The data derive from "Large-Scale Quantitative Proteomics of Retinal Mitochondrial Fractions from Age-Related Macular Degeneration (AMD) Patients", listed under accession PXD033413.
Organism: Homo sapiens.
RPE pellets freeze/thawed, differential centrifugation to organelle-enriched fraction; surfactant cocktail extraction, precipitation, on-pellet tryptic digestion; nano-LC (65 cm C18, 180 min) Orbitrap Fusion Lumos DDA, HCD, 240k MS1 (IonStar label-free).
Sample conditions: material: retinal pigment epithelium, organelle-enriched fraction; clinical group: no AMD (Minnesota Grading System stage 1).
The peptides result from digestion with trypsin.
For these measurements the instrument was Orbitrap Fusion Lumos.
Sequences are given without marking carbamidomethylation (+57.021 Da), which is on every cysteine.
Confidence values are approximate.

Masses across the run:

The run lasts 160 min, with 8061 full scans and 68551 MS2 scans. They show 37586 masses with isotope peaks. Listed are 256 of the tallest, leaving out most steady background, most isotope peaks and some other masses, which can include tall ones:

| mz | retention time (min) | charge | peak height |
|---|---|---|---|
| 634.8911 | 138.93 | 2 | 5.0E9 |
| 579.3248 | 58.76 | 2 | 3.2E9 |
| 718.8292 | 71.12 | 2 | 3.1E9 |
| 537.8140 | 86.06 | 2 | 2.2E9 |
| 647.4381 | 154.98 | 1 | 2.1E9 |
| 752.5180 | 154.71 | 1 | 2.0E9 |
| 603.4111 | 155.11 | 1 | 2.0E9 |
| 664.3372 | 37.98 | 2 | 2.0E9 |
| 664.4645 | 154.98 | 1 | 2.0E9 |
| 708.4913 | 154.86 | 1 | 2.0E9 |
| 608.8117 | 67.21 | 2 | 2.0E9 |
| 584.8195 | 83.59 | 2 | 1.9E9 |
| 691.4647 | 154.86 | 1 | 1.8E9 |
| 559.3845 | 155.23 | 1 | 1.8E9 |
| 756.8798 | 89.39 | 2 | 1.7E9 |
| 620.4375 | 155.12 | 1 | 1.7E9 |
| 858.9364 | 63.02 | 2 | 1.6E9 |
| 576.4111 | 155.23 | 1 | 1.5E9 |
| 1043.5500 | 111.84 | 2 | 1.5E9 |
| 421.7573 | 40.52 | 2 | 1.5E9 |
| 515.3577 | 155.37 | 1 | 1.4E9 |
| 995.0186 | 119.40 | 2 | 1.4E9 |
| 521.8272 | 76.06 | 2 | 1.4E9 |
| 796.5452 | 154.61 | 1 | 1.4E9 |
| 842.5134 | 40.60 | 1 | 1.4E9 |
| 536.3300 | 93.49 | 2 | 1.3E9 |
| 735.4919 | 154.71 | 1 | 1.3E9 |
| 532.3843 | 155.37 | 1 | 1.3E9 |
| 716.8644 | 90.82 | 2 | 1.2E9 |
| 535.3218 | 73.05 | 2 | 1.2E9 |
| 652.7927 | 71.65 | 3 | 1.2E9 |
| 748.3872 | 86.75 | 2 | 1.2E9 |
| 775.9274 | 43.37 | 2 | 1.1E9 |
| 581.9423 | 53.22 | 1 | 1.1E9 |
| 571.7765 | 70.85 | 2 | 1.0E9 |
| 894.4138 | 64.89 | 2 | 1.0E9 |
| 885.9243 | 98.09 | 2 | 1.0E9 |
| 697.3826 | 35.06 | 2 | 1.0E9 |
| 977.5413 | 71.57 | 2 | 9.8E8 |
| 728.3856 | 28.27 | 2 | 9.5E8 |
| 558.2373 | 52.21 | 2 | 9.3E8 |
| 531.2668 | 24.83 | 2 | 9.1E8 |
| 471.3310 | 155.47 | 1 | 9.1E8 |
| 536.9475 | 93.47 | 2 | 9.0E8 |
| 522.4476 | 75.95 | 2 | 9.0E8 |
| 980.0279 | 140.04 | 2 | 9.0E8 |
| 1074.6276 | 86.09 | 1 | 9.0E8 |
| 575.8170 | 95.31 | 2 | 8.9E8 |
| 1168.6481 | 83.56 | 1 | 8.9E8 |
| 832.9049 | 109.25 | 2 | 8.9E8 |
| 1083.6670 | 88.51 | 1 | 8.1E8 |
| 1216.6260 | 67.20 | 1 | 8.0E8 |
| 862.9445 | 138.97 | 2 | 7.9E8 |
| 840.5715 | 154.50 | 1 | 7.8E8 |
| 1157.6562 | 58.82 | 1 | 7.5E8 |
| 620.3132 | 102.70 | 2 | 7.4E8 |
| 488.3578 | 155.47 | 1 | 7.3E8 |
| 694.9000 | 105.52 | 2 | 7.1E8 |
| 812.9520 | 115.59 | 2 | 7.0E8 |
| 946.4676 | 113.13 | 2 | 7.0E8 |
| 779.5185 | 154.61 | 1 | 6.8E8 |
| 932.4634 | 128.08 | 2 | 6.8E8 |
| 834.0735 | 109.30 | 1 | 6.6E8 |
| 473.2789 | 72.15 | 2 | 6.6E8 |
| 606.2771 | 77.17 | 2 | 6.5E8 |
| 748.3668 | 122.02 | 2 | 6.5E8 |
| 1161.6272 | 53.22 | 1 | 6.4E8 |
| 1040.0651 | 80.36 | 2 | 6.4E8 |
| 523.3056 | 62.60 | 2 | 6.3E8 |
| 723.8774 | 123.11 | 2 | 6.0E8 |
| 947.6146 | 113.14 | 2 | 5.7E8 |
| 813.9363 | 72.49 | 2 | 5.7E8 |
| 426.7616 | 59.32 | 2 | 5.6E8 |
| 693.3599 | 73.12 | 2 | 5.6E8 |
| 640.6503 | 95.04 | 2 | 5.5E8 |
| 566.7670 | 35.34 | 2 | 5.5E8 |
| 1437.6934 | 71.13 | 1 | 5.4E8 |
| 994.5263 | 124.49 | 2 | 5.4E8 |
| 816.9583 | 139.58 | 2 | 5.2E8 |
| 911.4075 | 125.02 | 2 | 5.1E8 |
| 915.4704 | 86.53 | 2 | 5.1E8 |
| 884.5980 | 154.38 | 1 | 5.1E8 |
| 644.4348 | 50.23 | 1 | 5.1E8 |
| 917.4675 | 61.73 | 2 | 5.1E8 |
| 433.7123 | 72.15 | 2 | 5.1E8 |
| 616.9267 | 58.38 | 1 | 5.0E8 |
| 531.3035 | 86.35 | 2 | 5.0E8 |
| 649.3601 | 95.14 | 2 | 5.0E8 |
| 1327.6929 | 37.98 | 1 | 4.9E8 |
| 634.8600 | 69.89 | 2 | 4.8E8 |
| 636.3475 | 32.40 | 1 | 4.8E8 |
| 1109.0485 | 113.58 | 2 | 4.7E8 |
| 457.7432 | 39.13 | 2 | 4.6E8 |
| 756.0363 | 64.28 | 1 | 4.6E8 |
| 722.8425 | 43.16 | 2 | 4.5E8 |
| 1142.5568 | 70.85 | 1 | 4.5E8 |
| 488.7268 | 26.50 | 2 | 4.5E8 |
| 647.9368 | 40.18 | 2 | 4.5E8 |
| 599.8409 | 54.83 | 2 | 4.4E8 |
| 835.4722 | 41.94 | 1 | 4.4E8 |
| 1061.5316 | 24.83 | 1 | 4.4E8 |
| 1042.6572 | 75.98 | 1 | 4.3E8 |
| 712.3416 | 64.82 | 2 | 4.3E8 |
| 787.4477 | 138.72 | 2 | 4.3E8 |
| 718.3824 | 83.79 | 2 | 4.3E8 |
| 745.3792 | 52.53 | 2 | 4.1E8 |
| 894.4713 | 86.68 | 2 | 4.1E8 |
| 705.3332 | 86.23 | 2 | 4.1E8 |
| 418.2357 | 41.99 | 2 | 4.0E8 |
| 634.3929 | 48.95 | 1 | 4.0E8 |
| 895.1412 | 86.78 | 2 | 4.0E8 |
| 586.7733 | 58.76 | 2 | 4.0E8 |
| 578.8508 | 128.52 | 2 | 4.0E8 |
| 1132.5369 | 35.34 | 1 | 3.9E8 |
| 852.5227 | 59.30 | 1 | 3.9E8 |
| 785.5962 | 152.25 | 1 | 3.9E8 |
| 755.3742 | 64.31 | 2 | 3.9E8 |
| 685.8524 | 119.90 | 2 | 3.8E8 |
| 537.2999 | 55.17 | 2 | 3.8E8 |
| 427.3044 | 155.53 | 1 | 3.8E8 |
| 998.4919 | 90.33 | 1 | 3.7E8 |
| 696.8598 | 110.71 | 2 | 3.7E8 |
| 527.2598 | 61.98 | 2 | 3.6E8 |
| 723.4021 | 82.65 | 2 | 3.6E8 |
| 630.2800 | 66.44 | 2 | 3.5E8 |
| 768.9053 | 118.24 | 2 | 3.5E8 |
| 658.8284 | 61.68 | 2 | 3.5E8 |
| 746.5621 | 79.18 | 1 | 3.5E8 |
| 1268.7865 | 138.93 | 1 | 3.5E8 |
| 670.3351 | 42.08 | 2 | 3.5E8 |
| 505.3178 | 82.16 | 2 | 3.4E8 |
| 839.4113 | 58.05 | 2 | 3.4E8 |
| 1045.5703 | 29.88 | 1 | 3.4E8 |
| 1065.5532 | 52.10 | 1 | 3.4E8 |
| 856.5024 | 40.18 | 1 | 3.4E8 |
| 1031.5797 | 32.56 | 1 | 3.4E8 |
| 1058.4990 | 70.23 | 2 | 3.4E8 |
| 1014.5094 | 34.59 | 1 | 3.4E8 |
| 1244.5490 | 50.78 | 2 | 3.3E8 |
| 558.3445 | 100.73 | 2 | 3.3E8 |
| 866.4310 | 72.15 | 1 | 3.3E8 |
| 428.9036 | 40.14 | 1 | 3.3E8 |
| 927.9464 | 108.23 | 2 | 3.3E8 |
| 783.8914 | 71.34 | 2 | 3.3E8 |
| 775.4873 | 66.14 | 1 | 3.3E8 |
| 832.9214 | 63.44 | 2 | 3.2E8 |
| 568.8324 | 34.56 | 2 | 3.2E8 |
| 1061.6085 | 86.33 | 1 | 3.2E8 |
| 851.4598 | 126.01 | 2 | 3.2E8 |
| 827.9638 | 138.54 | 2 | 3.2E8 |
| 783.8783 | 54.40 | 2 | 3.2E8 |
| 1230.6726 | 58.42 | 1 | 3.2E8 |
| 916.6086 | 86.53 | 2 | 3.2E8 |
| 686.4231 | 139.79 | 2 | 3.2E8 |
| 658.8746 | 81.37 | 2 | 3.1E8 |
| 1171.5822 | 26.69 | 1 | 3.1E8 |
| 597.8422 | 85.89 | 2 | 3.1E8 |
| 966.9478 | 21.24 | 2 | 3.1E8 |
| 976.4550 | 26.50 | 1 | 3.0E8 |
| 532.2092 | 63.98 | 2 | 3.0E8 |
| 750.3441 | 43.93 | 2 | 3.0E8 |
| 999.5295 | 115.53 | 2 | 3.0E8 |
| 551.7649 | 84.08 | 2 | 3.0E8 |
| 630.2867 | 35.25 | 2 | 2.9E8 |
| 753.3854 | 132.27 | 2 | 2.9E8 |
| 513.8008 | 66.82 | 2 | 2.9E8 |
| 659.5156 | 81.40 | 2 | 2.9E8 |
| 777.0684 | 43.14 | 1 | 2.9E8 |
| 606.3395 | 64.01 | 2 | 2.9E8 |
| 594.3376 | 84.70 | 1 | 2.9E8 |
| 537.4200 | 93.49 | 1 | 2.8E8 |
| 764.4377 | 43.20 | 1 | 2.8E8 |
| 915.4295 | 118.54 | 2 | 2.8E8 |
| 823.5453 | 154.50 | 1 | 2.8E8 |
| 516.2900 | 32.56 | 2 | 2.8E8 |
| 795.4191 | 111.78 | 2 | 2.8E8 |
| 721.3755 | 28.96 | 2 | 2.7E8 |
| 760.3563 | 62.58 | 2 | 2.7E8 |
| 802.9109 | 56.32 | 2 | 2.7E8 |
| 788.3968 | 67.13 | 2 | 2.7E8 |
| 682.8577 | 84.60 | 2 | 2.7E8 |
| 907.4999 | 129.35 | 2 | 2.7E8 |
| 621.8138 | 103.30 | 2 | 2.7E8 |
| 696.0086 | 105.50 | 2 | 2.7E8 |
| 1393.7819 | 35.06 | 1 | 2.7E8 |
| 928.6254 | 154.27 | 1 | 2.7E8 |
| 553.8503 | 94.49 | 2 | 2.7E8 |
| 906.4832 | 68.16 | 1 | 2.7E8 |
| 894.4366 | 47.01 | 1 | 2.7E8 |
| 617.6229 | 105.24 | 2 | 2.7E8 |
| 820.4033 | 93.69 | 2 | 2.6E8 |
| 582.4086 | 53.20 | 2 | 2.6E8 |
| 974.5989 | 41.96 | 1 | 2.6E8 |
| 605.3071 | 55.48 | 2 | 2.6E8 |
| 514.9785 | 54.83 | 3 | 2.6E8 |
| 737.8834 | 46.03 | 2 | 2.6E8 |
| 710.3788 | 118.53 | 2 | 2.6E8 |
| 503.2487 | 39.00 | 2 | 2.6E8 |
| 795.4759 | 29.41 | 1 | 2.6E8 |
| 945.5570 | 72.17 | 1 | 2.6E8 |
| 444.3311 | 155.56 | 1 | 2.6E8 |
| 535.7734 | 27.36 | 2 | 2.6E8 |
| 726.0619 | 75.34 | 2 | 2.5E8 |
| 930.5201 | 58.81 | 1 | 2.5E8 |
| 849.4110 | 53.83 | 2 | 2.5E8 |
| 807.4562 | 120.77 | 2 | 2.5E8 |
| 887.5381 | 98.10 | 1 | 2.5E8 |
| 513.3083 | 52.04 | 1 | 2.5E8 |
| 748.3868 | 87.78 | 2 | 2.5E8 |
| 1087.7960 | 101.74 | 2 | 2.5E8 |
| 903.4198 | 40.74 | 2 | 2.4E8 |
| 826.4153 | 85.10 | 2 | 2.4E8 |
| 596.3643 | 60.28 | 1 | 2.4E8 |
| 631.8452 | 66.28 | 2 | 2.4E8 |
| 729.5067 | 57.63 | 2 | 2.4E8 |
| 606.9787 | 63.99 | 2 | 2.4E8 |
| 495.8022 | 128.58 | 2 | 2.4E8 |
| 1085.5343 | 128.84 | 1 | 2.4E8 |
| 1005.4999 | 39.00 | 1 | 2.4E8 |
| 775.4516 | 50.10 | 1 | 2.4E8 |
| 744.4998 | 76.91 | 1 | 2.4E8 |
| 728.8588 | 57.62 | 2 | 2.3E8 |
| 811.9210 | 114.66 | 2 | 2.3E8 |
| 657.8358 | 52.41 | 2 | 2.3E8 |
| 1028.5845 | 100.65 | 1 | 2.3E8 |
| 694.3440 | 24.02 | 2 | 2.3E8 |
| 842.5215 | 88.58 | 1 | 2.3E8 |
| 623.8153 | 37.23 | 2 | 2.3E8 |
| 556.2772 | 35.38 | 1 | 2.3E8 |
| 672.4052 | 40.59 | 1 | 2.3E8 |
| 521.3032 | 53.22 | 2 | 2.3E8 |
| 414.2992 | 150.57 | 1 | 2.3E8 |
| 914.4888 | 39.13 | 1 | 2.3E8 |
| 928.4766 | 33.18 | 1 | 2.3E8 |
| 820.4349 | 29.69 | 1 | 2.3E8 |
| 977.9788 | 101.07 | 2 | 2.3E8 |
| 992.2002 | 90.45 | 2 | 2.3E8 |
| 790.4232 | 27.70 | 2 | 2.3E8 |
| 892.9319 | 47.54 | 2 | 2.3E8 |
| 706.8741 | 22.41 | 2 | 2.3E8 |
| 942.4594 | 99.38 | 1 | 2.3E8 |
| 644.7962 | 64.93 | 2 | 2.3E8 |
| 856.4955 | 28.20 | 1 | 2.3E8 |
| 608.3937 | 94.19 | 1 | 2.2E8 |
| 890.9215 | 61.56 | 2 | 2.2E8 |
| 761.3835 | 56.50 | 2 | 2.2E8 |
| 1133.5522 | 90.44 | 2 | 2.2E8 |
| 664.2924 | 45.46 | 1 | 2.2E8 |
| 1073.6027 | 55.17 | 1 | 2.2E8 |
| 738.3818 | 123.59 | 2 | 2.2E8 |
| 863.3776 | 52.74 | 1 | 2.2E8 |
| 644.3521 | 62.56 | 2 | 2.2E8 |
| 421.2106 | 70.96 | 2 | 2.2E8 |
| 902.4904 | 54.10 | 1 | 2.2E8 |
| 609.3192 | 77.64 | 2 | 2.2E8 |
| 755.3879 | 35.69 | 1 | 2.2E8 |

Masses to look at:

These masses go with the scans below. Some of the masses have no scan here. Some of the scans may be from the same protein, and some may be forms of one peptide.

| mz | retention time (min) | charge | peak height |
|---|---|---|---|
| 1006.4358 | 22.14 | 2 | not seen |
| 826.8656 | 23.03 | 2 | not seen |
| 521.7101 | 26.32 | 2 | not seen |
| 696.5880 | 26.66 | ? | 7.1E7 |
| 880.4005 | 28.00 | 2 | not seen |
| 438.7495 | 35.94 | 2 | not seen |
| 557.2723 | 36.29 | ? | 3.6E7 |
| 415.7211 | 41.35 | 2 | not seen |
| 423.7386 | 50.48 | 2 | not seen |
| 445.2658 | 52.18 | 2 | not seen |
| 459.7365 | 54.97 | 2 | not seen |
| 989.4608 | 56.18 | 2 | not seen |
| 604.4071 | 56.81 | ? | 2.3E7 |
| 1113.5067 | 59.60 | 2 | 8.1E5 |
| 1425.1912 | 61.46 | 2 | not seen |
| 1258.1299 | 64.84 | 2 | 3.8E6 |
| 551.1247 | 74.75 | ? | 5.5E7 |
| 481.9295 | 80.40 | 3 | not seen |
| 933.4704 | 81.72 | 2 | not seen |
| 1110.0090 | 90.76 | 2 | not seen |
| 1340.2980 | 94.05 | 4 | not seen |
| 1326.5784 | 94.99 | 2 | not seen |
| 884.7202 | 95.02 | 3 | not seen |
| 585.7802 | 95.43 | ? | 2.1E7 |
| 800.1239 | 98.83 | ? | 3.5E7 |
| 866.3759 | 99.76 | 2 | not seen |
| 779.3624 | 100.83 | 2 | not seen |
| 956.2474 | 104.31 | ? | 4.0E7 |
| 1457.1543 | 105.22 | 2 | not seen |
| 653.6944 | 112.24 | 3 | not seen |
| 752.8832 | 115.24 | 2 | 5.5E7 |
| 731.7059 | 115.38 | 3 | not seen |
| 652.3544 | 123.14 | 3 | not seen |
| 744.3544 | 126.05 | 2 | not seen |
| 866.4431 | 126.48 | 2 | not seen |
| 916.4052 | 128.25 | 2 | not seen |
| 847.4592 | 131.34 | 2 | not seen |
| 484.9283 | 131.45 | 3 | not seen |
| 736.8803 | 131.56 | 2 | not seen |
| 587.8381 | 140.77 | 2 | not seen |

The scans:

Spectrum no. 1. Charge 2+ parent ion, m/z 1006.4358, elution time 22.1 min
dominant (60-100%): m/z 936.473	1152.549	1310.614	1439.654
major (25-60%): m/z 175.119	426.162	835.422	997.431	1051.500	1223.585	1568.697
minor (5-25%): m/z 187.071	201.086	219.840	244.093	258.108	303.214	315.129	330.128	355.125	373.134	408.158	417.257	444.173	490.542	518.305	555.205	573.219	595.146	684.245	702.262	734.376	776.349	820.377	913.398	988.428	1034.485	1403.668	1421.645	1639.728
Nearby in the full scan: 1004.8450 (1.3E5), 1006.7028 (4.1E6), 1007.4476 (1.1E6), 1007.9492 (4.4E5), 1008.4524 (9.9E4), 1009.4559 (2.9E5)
Assigned peaks: y1 +R = 175.119, y2 +K = 303.214, y3 +N = 417.257, y4 +T = 518.305, y6 +SE = 734.376, y7 +T = 835.422, y8 +T = 936.473, y9 +D = 1051.500, y10 +T = 1152.549, y11 +A = 1223.585, y12 +S = 1310.614, y13 +E = 1439.654, y14 +E = 1568.697, y15 +A = 1639.728, y15++ = 820.377, y17++ +GE = 913.398, b2 +EG = 187.071, b3 +G = 244.093, b4 +E = 373.134, b5 +A = 444.173, b6 +E = 573.219, b7 +E = 702.262, y9-NH3 = 1034.485, y13-H2O = 1421.645, y14-NH3++ = 776.349, b4-H2O = 355.125, b5-H2O = 426.162, b6-H2O = 555.205, b7-H2O = 684.245, prec-H2O++ = 997.431, int EA = 201.086, int GEA = 258.108, int GGEA = 315.129, int EAE = 330.128
Suggested sequence: EGGEAEESATDTTSETNKR
How sure: very strong
Alternatives: none found

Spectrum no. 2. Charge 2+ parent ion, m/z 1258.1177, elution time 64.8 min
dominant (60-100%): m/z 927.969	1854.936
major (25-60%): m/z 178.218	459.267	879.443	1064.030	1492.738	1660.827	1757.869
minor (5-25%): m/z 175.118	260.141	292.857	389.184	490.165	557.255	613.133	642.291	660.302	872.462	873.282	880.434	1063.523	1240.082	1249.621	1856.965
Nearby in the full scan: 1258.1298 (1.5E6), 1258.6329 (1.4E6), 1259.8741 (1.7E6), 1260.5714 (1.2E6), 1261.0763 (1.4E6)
Assigned peaks: nothing assigned
Suggested sequence: unidentified
Seems to contain ions of: MKEPSSPPPAPTSSTFGLQDGNLR, charge 2, m/z 1257.62; its peaks: y1 = 175.118, b2 = 260.141, b3 = 389.184, y4 = 459.267, b6 = 660.302, y8 = 872.462, y14 = 1492.738, y16 = 1660.827, y18 = 1854.936

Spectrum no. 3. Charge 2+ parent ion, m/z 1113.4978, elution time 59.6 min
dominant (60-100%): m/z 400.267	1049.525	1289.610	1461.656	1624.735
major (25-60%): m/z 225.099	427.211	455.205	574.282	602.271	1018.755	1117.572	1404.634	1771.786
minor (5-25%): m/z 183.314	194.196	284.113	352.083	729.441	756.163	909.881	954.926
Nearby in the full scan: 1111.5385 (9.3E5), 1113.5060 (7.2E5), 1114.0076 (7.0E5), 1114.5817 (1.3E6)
Assigned peaks: y14 = 1624.735, b5 = 602.271
Suggested sequence: NMIENSM[+15.9949]FEEEPDVVDLAK
How sure: weak
Alternatives: none found

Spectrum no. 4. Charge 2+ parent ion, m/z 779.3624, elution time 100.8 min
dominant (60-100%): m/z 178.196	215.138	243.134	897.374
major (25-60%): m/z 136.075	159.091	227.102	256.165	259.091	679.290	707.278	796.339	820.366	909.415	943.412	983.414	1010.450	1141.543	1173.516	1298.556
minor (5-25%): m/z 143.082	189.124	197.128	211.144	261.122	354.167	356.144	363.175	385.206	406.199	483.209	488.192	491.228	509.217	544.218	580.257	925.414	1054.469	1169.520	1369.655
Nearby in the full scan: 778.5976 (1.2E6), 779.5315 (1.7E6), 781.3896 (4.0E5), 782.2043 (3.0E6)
Assigned peaks: y3 +YAT = 354.167, y4 +H = 491.228, y8 = 897.374, y9 +L = 1010.450, y10 +Y = 1173.516, b2 +AA = 143.082, b3 +L = 256.165, b4 +E = 385.206, int LEY = 406.199, immonium Y = 136.075
Suggested sequence: AALEYLGSFDHYAT
How sure: very strong
Alternatives: none found

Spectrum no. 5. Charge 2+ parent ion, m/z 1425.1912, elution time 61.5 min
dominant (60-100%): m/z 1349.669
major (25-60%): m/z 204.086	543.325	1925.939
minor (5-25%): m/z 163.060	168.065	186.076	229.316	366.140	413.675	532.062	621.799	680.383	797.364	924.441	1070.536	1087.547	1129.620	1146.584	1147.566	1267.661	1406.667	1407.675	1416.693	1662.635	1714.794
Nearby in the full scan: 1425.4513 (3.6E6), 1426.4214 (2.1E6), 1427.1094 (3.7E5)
Assigned peaks: y5 = 543.325, y6 +H = 680.383, y12 = 1267.661, y20 = 1925.939, b10 = 924.441
Suggested sequence: AQGPESSPAVPSASSGTAGPGNYVHPLTGR
How sure: weak
Alternatives: none found

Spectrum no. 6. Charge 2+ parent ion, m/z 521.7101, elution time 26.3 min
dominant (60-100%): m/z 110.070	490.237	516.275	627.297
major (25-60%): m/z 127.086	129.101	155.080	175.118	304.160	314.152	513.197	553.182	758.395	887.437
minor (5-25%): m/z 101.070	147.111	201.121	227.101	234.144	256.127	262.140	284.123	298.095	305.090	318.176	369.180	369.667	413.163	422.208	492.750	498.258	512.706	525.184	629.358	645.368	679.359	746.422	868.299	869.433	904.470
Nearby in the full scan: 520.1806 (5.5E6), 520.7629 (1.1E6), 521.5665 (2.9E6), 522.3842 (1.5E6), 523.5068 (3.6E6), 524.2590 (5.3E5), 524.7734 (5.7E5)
Assigned peaks: y1 +R = 175.118, y2 +E = 304.160, y3 +W = 490.237, y4 +H = 627.297, y4++ = 314.152, y5++ +Q[-17.0265] = 369.667, b3 +CSG = 305.090, b5 +Q[-17.0265]H = 553.182, b7 +WE = 868.299, a5 = 525.184, prec-H2O++ = 512.706, prec-NH3++ = 513.197, immonium H = 110.070
Suggested sequence: CSGQ[-17.0265]HWER
How sure: strong
Alternatives: none found

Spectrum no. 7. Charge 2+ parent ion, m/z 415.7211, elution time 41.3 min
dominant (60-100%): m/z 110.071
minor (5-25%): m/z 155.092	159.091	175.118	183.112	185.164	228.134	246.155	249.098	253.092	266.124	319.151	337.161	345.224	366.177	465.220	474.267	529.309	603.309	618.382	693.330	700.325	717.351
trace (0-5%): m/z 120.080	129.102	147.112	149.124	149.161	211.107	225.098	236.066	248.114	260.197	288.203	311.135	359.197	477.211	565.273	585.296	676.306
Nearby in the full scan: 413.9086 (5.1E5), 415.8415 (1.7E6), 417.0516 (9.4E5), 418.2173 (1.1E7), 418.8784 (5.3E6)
Assigned peaks: y1 +R = 175.118, y2 +A = 246.155, y3 +V = 345.224, y4 +E = 474.267, y5 +E = 603.309, y6 +N = 717.351, b2 +LN = 228.134, y6-NH3 = 700.325, b2-NH3 = 211.107
Suggested sequence: LNEEVAR
How sure: very strong
Alternatives: none found

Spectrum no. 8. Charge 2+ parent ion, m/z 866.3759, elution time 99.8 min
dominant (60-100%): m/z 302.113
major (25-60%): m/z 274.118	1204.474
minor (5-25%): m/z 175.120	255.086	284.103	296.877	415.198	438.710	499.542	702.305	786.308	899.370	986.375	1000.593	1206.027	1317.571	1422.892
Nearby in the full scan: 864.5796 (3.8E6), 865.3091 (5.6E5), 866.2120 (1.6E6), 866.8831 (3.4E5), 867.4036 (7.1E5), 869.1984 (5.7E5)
Assigned peaks: y11 = 1204.474, y12 +L = 1317.571, b2 +DW = 302.113, b3 +I = 415.198, b2-H2O = 284.103, a2 = 274.118
Suggested sequence: DWILPSDYDHAEAEA
How sure: weak
Alternatives: none found

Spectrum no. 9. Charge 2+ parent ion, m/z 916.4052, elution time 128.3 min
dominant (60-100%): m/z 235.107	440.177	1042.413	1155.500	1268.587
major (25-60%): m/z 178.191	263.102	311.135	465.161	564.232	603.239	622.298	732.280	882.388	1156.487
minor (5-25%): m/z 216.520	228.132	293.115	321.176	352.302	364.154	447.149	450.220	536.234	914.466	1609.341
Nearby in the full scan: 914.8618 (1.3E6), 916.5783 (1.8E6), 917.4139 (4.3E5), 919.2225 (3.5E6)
Assigned peaks: y3 +SSK = 321.176, y4 +E = 450.220, y6 +AT = 622.298, y8 +ME = 882.388, y9 +C = 1042.413, y10 +L = 1155.500, y11 +I = 1268.587, b2 +DF = 263.102, b4 +SD = 465.161, b5 +V = 564.232, b4-H2O = 447.149, a2 = 235.107, a5 = 536.234
Suggested sequence: DFSDVILCMEATESSK
How sure: very strong
Alternatives: none found

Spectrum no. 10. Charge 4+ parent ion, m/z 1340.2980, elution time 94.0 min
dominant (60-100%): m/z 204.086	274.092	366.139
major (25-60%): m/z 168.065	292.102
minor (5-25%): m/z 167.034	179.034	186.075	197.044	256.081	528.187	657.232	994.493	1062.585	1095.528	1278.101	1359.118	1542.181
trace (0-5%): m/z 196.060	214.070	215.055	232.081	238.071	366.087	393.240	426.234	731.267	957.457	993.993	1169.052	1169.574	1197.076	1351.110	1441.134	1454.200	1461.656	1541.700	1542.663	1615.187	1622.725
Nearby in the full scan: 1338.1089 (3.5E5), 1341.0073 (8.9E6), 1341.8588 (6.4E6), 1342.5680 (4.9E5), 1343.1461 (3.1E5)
Assigned peaks: nothing assigned
Suggested sequence: no confident match

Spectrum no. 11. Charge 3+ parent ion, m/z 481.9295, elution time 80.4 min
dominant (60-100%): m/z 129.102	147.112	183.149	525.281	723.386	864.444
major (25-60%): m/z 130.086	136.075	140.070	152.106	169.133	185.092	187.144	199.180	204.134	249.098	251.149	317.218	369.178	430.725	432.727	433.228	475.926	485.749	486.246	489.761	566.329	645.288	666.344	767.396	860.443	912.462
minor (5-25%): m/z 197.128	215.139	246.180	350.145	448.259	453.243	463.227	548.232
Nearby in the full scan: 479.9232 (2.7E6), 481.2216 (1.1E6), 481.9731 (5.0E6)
Assigned peaks: y1 +K = 147.112, y2 +V = 246.180, y4 +AM = 448.259, y6 +FQ = 723.386, y7 +H = 860.443, y7++ = 430.725, y1-H2O = 129.102, y1-NH3 = 130.086, y8-NH3++ = 486.246, b5-H2O = 566.329, b8-H2O++ = 489.761, b9-H2O++ = 525.281, prec-H2O+++ = 475.926
Suggested sequence: QTLIQHFQAMVK
How sure: strong
Alternatives: none found

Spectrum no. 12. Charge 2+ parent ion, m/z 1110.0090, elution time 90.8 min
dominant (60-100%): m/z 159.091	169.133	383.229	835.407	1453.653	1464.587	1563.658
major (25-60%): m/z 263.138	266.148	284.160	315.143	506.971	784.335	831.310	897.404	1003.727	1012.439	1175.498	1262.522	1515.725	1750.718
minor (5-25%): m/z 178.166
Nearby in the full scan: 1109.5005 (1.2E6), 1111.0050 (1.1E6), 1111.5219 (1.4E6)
Assigned peaks: y6 = 784.335, y7 +I = 897.404, y8 +D = 1012.439, y9 +Y = 1175.498, y10 +S = 1262.522, y12 +SD = 1464.587, y13 +V = 1563.658, int SVP-H2O = 266.148, int SVP = 284.160, int SVPV = 383.229
Suggested sequence: SSVPVSVVSDSYDIYNACEK
How sure: strong
Alternatives: none found

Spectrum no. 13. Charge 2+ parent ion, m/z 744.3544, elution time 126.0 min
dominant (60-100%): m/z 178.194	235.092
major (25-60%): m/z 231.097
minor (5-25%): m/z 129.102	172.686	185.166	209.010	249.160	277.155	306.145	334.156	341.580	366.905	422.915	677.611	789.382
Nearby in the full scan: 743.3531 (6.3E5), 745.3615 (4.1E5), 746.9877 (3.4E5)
Assigned peaks: y2 +TD = 235.092, y3 +V = 334.156, b2 +IY = 277.155, a2 = 249.160, int SAF = 306.145
Suggested sequence: IYTSPTWSAFVTD
How sure: moderate
Alternatives: none found

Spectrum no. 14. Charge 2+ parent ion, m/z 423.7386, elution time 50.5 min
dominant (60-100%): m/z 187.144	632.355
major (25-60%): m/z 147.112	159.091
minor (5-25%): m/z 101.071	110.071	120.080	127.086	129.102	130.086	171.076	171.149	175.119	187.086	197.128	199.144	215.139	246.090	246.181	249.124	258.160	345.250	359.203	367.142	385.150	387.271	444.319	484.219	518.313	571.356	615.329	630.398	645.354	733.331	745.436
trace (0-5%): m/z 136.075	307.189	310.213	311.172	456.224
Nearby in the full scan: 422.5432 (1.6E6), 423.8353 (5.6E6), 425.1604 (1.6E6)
Assigned peaks: y1 +K = 147.112, y2 +V = 246.181, y3 +V = 345.250, y4 +V = 444.319, y5 +W = 630.398, y1-H2O = 129.102, y1-NH3 = 130.086, y5-NH3++ = 307.189, b3-H2O = 385.150, b4-H2O = 484.219, immonium W = 159.091
Suggested sequence: ESWVVVK
How sure: very strong
Alternatives: none found
Looks chimeric with: TINMLVR, charge 2, m/z 423.75; its peaks: y1 = 175.119, b2 = 215.139, y3 = 387.271, y4 = 518.313, y5 = 632.355, y6 = 745.436

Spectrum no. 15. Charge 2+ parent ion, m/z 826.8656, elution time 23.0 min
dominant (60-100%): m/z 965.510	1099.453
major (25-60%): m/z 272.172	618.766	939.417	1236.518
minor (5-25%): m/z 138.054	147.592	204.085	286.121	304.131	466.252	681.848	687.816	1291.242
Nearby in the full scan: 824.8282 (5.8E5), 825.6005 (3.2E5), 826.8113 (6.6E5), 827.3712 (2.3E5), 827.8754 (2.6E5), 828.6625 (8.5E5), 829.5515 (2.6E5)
Assigned peaks: y2 +PR = 272.172, y4 +GH = 466.252, y8 = 939.417, y9 +C = 1099.453, y10 +H = 1236.518, y10++ = 618.766, b3 +MAT = 304.131, b3-H2O = 286.121
Suggested sequence: MATLHCQESEGHPR
How sure: strong
Alternatives: none found

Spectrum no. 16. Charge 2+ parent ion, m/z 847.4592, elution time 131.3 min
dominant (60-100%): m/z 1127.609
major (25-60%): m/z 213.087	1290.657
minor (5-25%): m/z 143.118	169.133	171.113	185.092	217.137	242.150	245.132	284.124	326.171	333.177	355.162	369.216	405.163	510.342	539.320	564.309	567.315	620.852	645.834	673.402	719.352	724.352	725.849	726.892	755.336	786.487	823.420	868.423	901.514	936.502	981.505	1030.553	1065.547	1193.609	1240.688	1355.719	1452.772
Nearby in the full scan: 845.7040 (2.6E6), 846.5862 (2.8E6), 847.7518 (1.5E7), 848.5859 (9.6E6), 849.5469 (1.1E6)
Assigned peaks: y4 = 510.342, y5 +Y = 673.402, y6 +L = 786.487, y7 +D = 901.514, y8 +E = 1030.553, y9 +P = 1127.609, y9++ = 564.309, y10 +L = 1240.688, y10++ = 620.852, y11 +D = 1355.719, y12 +P = 1452.772, y12++ = 726.892, b2 +GL = 171.113, b3 +A = 242.150, b6 +PDL = 567.315, a2 = 143.118, a6 = 539.320, int PD-CO = 185.092, int PD = 213.087, int APD = 284.124, int PDL = 326.171, int PEDLYH = 755.336
Suggested sequence: GLAPDLPEDLYHLIK
How sure: very strong
Alternatives: none found
Looks chimeric with: LMCPQEIVDYIADK, charge 2, m/z 847.91; its peaks: b2 = 245.132, y3 = 333.177, b3 = 405.163, y6 = 724.352, y7 = 823.420, y8 = 936.502, y9 = 1065.547, y10 = 1193.609, y11 = 1290.657

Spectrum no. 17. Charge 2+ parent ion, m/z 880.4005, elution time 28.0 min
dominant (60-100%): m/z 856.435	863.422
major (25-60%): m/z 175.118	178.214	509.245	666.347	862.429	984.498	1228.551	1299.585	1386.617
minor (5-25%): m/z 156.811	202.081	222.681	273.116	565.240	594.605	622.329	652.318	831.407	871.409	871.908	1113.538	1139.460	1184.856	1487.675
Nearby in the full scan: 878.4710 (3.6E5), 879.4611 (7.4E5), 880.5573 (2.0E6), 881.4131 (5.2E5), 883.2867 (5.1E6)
Assigned peaks: y1 +R = 175.118, y4 +GNY = 509.245, y5 +I = 622.329, y7 +PH = 856.435, y8 +Q = 984.498, y9 +E = 1113.538, y10 +D = 1228.551, y11 +A = 1299.585, y12 +S = 1386.617, y13 +T = 1487.675, b2 +NS = 202.081, b3 +A = 273.116, prec-H2O++ = 871.409, prec-H2O++ isotope = 871.908
Suggested sequence: NSATSADEQPHIGNYR
How sure: very strong
Alternatives: none found

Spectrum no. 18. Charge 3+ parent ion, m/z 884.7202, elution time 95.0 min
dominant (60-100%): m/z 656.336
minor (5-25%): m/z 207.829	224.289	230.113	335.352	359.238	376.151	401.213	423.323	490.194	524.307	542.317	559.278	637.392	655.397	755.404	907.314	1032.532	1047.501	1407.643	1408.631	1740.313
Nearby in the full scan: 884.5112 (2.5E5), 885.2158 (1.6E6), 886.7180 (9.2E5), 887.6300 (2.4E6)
Assigned peaks: y3 +PER = 401.213, y5 +SA = 559.278, y6 +P = 656.336, y7 +V = 755.404, y12 = 1407.643, int PYD = 376.151, int PYDN = 490.194
Suggested sequence: YADIESSNYMAPYDNYVPSAPER
How sure: weak
Alternatives: none found

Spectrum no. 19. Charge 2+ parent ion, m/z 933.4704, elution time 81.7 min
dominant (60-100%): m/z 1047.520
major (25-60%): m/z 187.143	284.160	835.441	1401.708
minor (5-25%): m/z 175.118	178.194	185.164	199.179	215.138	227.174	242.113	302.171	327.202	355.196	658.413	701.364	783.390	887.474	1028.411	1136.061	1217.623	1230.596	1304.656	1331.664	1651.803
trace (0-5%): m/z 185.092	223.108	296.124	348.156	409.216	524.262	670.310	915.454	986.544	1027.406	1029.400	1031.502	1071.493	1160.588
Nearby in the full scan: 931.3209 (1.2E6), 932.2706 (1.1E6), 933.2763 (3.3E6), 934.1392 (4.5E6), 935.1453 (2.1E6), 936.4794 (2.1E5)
Assigned peaks: y1 +R = 175.118, y3 +AY = 409.216, y7 = 835.441, y9 +PD = 1047.520, y9++ = 524.262, y11 +GI = 1217.623, y12 +S = 1304.656, y13 +P = 1401.708, y13++ = 701.364, y15 +SY = 1651.803, b2 +TI = 215.138, b3 +S = 302.171, b10 = 1031.502, b3-H2O = 284.160, a2 = 187.143, int PS = 185.092, int PSG = 242.113, int SYP = 348.156, int PSGI = 355.196
Suggested sequence: TISYPSGIPDGQLQAYR
How sure: very strong
Alternatives: none found

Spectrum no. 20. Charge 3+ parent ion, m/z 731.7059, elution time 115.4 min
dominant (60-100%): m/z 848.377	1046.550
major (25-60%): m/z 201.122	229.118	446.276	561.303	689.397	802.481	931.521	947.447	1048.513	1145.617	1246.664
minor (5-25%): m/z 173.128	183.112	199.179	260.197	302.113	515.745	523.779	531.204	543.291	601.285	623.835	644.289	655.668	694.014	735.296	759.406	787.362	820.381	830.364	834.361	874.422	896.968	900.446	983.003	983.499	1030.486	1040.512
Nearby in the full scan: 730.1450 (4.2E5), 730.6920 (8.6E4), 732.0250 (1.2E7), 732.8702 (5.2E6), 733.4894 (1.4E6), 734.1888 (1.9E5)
Assigned peaks: y2 +IK = 260.197, y3 +W = 446.276, y4 +D = 561.303, y5 +K = 689.397, y6 +L = 802.481, y7 +E = 931.521, y8 +D = 1046.550, y8++ = 523.779, y9 +V = 1145.617, y10 +T = 1246.664, y10++ = 623.835, y15++ = 896.968, y17++ +GD = 983.003, y17+++ = 655.668, y18++ +D = 1040.512, y18+++ = 694.014, b2 +ID = 229.118, b6 = 644.289, b8 +GF = 848.377, b9 +V = 947.447, b16++ = 874.422, y4-H2O = 543.291, b8-H2O = 830.364, b10-H2O = 1030.486, b10-H2O++ = 515.745, a2 = 201.122, a8 = 820.381, int DW = 302.113, y17++ isotope = 983.499
Suggested sequence: IDGDKDGFVTVDELKDWIK
How sure: very strong
Alternatives: none found

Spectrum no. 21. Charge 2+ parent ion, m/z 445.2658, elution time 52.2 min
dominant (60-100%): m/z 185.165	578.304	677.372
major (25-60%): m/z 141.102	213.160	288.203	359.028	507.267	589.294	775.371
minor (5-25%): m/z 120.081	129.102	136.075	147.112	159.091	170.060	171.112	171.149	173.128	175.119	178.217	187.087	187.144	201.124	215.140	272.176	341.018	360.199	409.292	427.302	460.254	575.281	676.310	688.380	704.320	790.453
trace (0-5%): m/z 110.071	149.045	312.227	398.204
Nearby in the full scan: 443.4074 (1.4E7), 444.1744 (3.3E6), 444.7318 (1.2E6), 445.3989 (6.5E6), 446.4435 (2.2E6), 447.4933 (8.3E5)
Assigned peaks: y1 +R = 175.119, y3 +GQ = 360.199, y4 +F = 507.267, y5 +A = 578.304, y6 +V = 677.372, y7 +L = 790.453, b2 +VL = 213.160, b3 +V = 312.227, a2 = 185.165, int VA = 171.112, immonium F = 120.081
Suggested sequence: VLVAFGQR
How sure: very strong
Alternatives: none found

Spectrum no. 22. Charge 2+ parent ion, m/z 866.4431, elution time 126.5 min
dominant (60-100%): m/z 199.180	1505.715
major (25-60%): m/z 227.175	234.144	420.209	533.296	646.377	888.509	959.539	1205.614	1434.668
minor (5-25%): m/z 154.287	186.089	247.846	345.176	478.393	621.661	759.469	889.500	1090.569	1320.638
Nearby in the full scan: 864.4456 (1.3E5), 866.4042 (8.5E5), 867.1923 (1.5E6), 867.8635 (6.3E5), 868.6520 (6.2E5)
Assigned peaks: y2 +SK = 234.144, y4 +GE = 420.209, y5 +L = 533.296, y6 +L = 646.377, y7 +L = 759.469, y8 +E = 888.509, y9 +A = 959.539, y10 +M = 1090.569, y11 +D = 1205.614, y12 +D = 1320.638, y13 +N = 1434.668, y14 +A = 1505.715, b2 +LI = 227.175, y3-H2O = 345.176, a2 = 199.180, int AN = 186.089
Suggested sequence: LIANDDMAELLLGESK
How sure: very strong
Alternatives: none found

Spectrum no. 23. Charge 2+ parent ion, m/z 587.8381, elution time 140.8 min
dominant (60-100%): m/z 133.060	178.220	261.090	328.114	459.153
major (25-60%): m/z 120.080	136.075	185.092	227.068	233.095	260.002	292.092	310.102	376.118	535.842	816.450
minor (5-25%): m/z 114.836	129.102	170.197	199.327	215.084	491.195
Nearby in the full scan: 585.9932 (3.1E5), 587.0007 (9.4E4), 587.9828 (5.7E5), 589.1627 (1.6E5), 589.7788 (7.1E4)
Assigned peaks: y1 +N = 133.060, b7 = 816.450, immonium Y = 136.075
Suggested sequence: VPITYLELLN
How sure: weak
Alternatives: none found

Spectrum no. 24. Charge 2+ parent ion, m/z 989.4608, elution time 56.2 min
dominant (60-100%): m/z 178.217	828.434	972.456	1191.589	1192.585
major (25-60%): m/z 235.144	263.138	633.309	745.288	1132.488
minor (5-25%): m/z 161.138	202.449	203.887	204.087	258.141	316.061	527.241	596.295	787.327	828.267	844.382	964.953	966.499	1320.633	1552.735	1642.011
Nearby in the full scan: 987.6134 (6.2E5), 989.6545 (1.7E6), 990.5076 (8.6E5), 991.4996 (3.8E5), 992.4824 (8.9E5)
Assigned peaks: y7 = 828.434, y10 +PEH = 1191.589, y10++ = 596.295, y11 +E = 1320.633, y13 +TM = 1552.735, b2 +VY = 263.138, b4 +YT = 527.241, b6 +ME = 787.327, y2-NH3 = 258.141, b9-H2O = 1132.488, a2 = 235.144, y10 isotope = 1192.585
Suggested sequence: VYYTMEPEHPVGNWQK
How sure: strong
Alternatives: none found

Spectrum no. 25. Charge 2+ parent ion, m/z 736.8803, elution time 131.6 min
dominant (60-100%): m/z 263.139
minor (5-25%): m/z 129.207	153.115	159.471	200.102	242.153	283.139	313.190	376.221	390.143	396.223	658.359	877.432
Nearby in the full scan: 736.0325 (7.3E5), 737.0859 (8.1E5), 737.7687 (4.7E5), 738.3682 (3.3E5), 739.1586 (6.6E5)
Assigned peaks: y2 +PF = 263.139, y3 +L = 376.221, y6 +PGQ = 658.359, b2 +AQ = 200.102, b3 +L = 313.190, int QPG = 283.139, int CTQ = 390.143, int PGQL = 396.223
Suggested sequence: AQLLCTQPGQLPF
How sure: strong
Alternatives: none found

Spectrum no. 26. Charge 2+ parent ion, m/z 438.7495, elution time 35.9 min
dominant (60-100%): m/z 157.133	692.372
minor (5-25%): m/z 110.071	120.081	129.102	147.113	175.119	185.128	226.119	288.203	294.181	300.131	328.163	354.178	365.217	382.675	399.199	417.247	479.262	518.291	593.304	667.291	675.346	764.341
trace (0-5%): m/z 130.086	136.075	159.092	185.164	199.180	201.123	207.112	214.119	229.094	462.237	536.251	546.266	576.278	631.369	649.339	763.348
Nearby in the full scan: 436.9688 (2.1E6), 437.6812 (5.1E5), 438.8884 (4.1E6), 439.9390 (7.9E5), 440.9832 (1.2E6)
Assigned peaks: y1 +K = 147.113, y2 +F = 294.181, y3 +A = 365.217, y4 +N = 479.262, y5 +N = 593.304, y6 +V = 692.372, b2 +AI = 185.128, y1-H2O = 129.102, y1-NH3 = 130.086, y4-NH3 = 462.237, y5-NH3 = 576.278, y6-NH3 = 675.346, a2 = 157.133, int VN = 214.119, int NN = 229.094, int NNA = 300.131, int VNN = 328.163, int VNNA = 399.199, immonium F = 120.081
Suggested sequence: AIVNNAFK
How sure: very strong
Alternatives: none found

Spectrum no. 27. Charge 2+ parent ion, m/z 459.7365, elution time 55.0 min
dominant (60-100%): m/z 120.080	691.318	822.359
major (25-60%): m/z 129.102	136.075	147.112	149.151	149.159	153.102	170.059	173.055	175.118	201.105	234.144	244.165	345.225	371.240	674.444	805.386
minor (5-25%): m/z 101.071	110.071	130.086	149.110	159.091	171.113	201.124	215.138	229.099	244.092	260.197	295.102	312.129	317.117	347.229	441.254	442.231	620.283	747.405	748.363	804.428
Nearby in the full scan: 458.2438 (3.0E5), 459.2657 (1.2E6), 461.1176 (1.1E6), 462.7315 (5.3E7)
Assigned peaks: y1 +R = 175.118, y3 +PV = 371.240, y6 +FDD = 748.363, y7 +G = 805.386, b2 +LG = 171.113, b2-H2O = 153.102, immonium F = 120.080
Suggested sequence: LGFDDPVR
How sure: very strong
Alternatives: none found

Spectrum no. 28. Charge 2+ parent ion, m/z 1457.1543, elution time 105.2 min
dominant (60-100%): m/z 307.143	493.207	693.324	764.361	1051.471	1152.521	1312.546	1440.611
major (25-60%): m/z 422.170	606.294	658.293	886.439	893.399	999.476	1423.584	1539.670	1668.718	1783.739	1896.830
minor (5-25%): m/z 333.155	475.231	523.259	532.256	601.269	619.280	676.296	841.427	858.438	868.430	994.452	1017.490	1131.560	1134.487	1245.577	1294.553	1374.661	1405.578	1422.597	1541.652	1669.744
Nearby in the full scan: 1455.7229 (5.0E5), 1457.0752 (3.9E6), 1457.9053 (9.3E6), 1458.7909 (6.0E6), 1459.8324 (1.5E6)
Assigned peaks: y2 +CK = 307.143, y3 +D = 422.170, y4 +A = 493.207, y5 +L = 606.294, y6 +S = 693.324, y7 +A = 764.361, y8 +E = 893.399, y9 +T = 994.452, y10 +G = 1051.471, y11 +T = 1152.521, y12 +C = 1312.546, y13 +Q = 1440.611, y14 +V = 1539.670, y15 +E = 1668.718, y16 +D = 1783.739, y17 +L = 1896.830, b5 = 475.231, b6 +G = 532.256, b7 +S = 619.280, b8 +G = 676.296, b10 +PI = 886.439, b11 +M = 1017.490, b13 +LD = 1245.577, y12-H2O = 1294.553, y13-H2O = 1422.597, y13-NH3 = 1423.584, b7-H2O = 601.269, b8-H2O = 658.293, b10-H2O = 868.430, b11-H2O = 999.476, int FGQ = 333.155
Suggested sequence: AAFGQGSGPIMLDEVQCTGTEASLADCK
How sure: very strong
Alternatives: none found

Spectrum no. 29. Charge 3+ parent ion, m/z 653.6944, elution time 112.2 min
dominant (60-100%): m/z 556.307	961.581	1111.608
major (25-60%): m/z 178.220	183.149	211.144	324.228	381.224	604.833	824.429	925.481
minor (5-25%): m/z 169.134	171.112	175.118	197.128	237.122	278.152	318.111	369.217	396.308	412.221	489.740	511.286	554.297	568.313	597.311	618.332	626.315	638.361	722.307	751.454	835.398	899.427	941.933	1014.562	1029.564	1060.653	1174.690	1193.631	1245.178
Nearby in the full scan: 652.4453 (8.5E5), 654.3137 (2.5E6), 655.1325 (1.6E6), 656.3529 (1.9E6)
Assigned peaks: y3 +PHK = 381.224, y6 +GTV = 638.361, y9 +PLL = 961.581, y10 +V = 1060.653, y11 +N = 1174.690, b2 +GI = 171.112, b9 = 899.427, int MAD = 318.111, int PLL = 324.228, int PTVN = 412.221, int PTVNV = 511.286
Suggested sequence: GIMADPTVNVPLLGTVPHK
How sure: strong
Alternatives: none found

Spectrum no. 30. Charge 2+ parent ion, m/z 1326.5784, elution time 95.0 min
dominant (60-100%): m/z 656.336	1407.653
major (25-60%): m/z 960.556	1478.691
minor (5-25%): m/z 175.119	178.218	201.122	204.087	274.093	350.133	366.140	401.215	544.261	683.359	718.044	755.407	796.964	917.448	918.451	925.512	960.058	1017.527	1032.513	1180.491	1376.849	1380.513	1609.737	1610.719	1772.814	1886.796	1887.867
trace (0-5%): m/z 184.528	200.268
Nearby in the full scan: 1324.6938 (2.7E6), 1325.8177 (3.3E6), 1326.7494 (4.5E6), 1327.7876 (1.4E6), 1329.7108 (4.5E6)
Assigned peaks: y1 +R = 175.119, y3 +PE = 401.215, y6 +PSA = 656.336, y7 +V = 755.407, y9 +NY = 1032.513, y12 +PYD = 1407.653, y13 +A = 1478.691, y14 +M = 1609.737, b3 +YAD = 350.133
Suggested sequence: YADIESSNYMAPYDNYVPSAPER
How sure: very strong
Alternatives: none found

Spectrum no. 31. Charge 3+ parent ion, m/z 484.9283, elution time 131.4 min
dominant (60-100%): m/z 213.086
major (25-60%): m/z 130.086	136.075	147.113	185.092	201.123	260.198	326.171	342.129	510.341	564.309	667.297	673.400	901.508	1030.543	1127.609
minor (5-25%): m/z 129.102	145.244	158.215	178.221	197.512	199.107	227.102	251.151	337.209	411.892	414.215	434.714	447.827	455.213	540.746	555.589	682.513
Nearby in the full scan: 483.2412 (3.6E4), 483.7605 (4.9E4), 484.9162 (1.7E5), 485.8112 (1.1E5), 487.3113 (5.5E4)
Against scan 16, this peptide measures about 241.14 Da lighter. Shared peaks include that scan's y4, y5, y7, y8, y9 and y9++. Shifted by that mass: scan 16's b6 to 326.171 (b3 here).
Assigned peaks: y1 +K = 147.113, y2 +I = 260.198, y4 +HL = 510.341, y5 +Y = 673.400, y5++ = 337.209, y7 +DL = 901.508, y8 +E = 1030.543, y9 +P = 1127.609, y9++ = 564.309, b2 +PD = 213.086, b3 +L = 326.171, b6 +PED = 667.297, b9++ +LYH = 540.746, y1-H2O = 129.102, y1-NH3 = 130.086, a2 = 185.092, int PE-CO = 199.107, int PE = 227.102, int HL = 251.151, int PED = 342.129, int LYH = 414.215, int DLPE = 455.213, immonium Y = 136.075
Suggested sequence: PDLPEDLYHLIK
How sure: very strong
Alternatives: none found

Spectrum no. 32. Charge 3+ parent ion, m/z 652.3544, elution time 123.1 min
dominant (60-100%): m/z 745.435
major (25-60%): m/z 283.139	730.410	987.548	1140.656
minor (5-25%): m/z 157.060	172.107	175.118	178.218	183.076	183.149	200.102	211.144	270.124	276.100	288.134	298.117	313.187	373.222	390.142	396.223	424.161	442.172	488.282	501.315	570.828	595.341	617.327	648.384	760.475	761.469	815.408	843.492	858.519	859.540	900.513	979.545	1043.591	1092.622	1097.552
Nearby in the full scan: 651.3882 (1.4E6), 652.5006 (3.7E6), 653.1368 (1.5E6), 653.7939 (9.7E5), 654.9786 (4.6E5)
Compared with scan 25, this peptide measures about 482.30 Da heavier. Shared peaks include scan 25's b2 and b3. Moved by the same mass: that scan's y2 to 745.435 (y6 here), y3 to 858.519 (y7 here), y6 to 1140.656 (y10 here).
Assigned peaks: y1 +R = 175.118, y4 +NVI = 501.315, y5 +F = 648.384, y6 +P = 745.435, y6++ = 373.222, y7 +L = 858.519, y9 +GQ = 1043.591, y10 +P = 1140.656, y10++ = 570.828, b2 +AQ = 200.102, b3 +L = 313.187, b7 = 815.408, b10 +PGQ = 1097.552, b2-NH3 = 183.076, a2 = 172.107, int LP-CO = 183.149, int LP = 211.144, int QPG = 283.139, int CTQ = 390.142, int PGQL = 396.223
Suggested sequence: AQLLCTQPGQLPFNVIR
How sure: very strong
Alternatives: none found

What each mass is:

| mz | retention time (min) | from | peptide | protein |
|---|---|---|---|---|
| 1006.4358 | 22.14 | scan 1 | EGGEAEESATDTTSETNKR | PAG1 |
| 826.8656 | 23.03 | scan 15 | MATLHCQESEGHPR | JAM3 |
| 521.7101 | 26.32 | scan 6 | CSGQ[-17.0265]HWER | SDF2L1 |
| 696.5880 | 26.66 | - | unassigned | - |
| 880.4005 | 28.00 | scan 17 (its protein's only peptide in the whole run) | NSATSADEQPHIGNYR | MARK2 (rests on one peptide) |
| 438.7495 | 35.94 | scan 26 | AIVNNAFK | ACOT11 |
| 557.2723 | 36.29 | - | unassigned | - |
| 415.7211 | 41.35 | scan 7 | LNEEVAR | LRAT |
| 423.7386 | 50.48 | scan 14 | ESWVVVK | RUSF1 |
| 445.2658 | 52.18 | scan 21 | VLVAFGQR | TRAPPC4 |
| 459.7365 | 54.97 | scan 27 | LGFDDPVR | PHLPP2 |
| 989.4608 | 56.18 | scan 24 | VYYTMEPEHPVGNWQK | PTPRS |
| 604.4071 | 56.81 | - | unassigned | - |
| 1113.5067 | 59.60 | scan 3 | NMIENSM[+15.9949]FEEEPDVVDLAK (only a guess) | LNPEP, if the peptide is right |
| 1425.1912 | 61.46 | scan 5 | AQGPESSPAVPSASSGTAGPGNYVHPLTGR (uncertain) | SHANK2, if the peptide is right |
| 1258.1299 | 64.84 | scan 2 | unassigned | - |
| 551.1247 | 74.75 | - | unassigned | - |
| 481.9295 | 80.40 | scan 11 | QTLIQHFQAMVK | APLP2 |
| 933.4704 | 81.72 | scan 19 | TISYPSGIPDGQLQAYR | UFSP2 |
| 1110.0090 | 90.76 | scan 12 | SSVPVSVVSDSYDIYNACEK | NAMPT |
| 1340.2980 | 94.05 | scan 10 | unassigned | - |
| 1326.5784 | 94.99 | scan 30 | YADIESSNYMAPYDNYVPSAPER | PDGFRB |
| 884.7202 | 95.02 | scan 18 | YADIESSNYMAPYDNYVPSAPER (uncertain) | PDGFRB, if the peptide is right |
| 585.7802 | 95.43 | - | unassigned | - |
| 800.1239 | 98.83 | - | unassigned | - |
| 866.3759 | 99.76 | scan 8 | DWILPSDYDHAEAEA (uncertain) | CALU, if the peptide is right |
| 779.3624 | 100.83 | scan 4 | AALEYLGSFDHYAT | PTPRS (or a close relative) |
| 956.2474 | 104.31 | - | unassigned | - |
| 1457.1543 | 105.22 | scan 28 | AAFGQGSGPIMLDEVQCTGTEASLADCK | LGALS3BP |
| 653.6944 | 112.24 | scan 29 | GIMADPTVNVPLLGTVPHK | WIF1 |
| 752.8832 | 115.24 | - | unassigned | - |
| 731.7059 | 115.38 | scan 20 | IDGDKDGFVTVDELKDWIK | CALU |
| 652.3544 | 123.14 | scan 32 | AQLLCTQPGQLPFNVIR | SEMA4A |
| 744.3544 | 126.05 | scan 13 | IYTSPTWSAFVTD (uncertain) | LGALS3BP, if the peptide is right |
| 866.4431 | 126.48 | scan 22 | LIANDDMAELLLGESK | TTC7B |
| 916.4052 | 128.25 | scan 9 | DFSDVILCMEATESSK | MFRP |
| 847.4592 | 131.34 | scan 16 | GLAPDLPEDLYHLIK | RPS13 |
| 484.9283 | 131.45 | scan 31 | PDLPEDLYHLIK | RPS13 |
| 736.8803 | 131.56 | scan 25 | AQLLCTQPGQLPF | SEMA4A |
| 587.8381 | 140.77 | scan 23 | VPITYLELLN (uncertain) | SH3GLB1, if the peptide is right |

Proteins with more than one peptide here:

- Scans 4 and 24: 2 peptides of Receptor-type tyrosine-protein phosphatase S (PTPRS, Q13332). These scans cover residues 462-477 and 1935-1948 of its 1948 residues. 1 of the peptides could also come from a close relative.
- Scans 16 and 31: 2 peptides of Small ribosomal subunit protein uS15 (RPS13, P62277). These scans cover residues 79-93 of its 151 residues.
- Scans 25 and 32: 2 peptides of Semaphorin-4A (SEMA4A, Q9H3S1). These scans cover residues 289-305 of its 761 residues.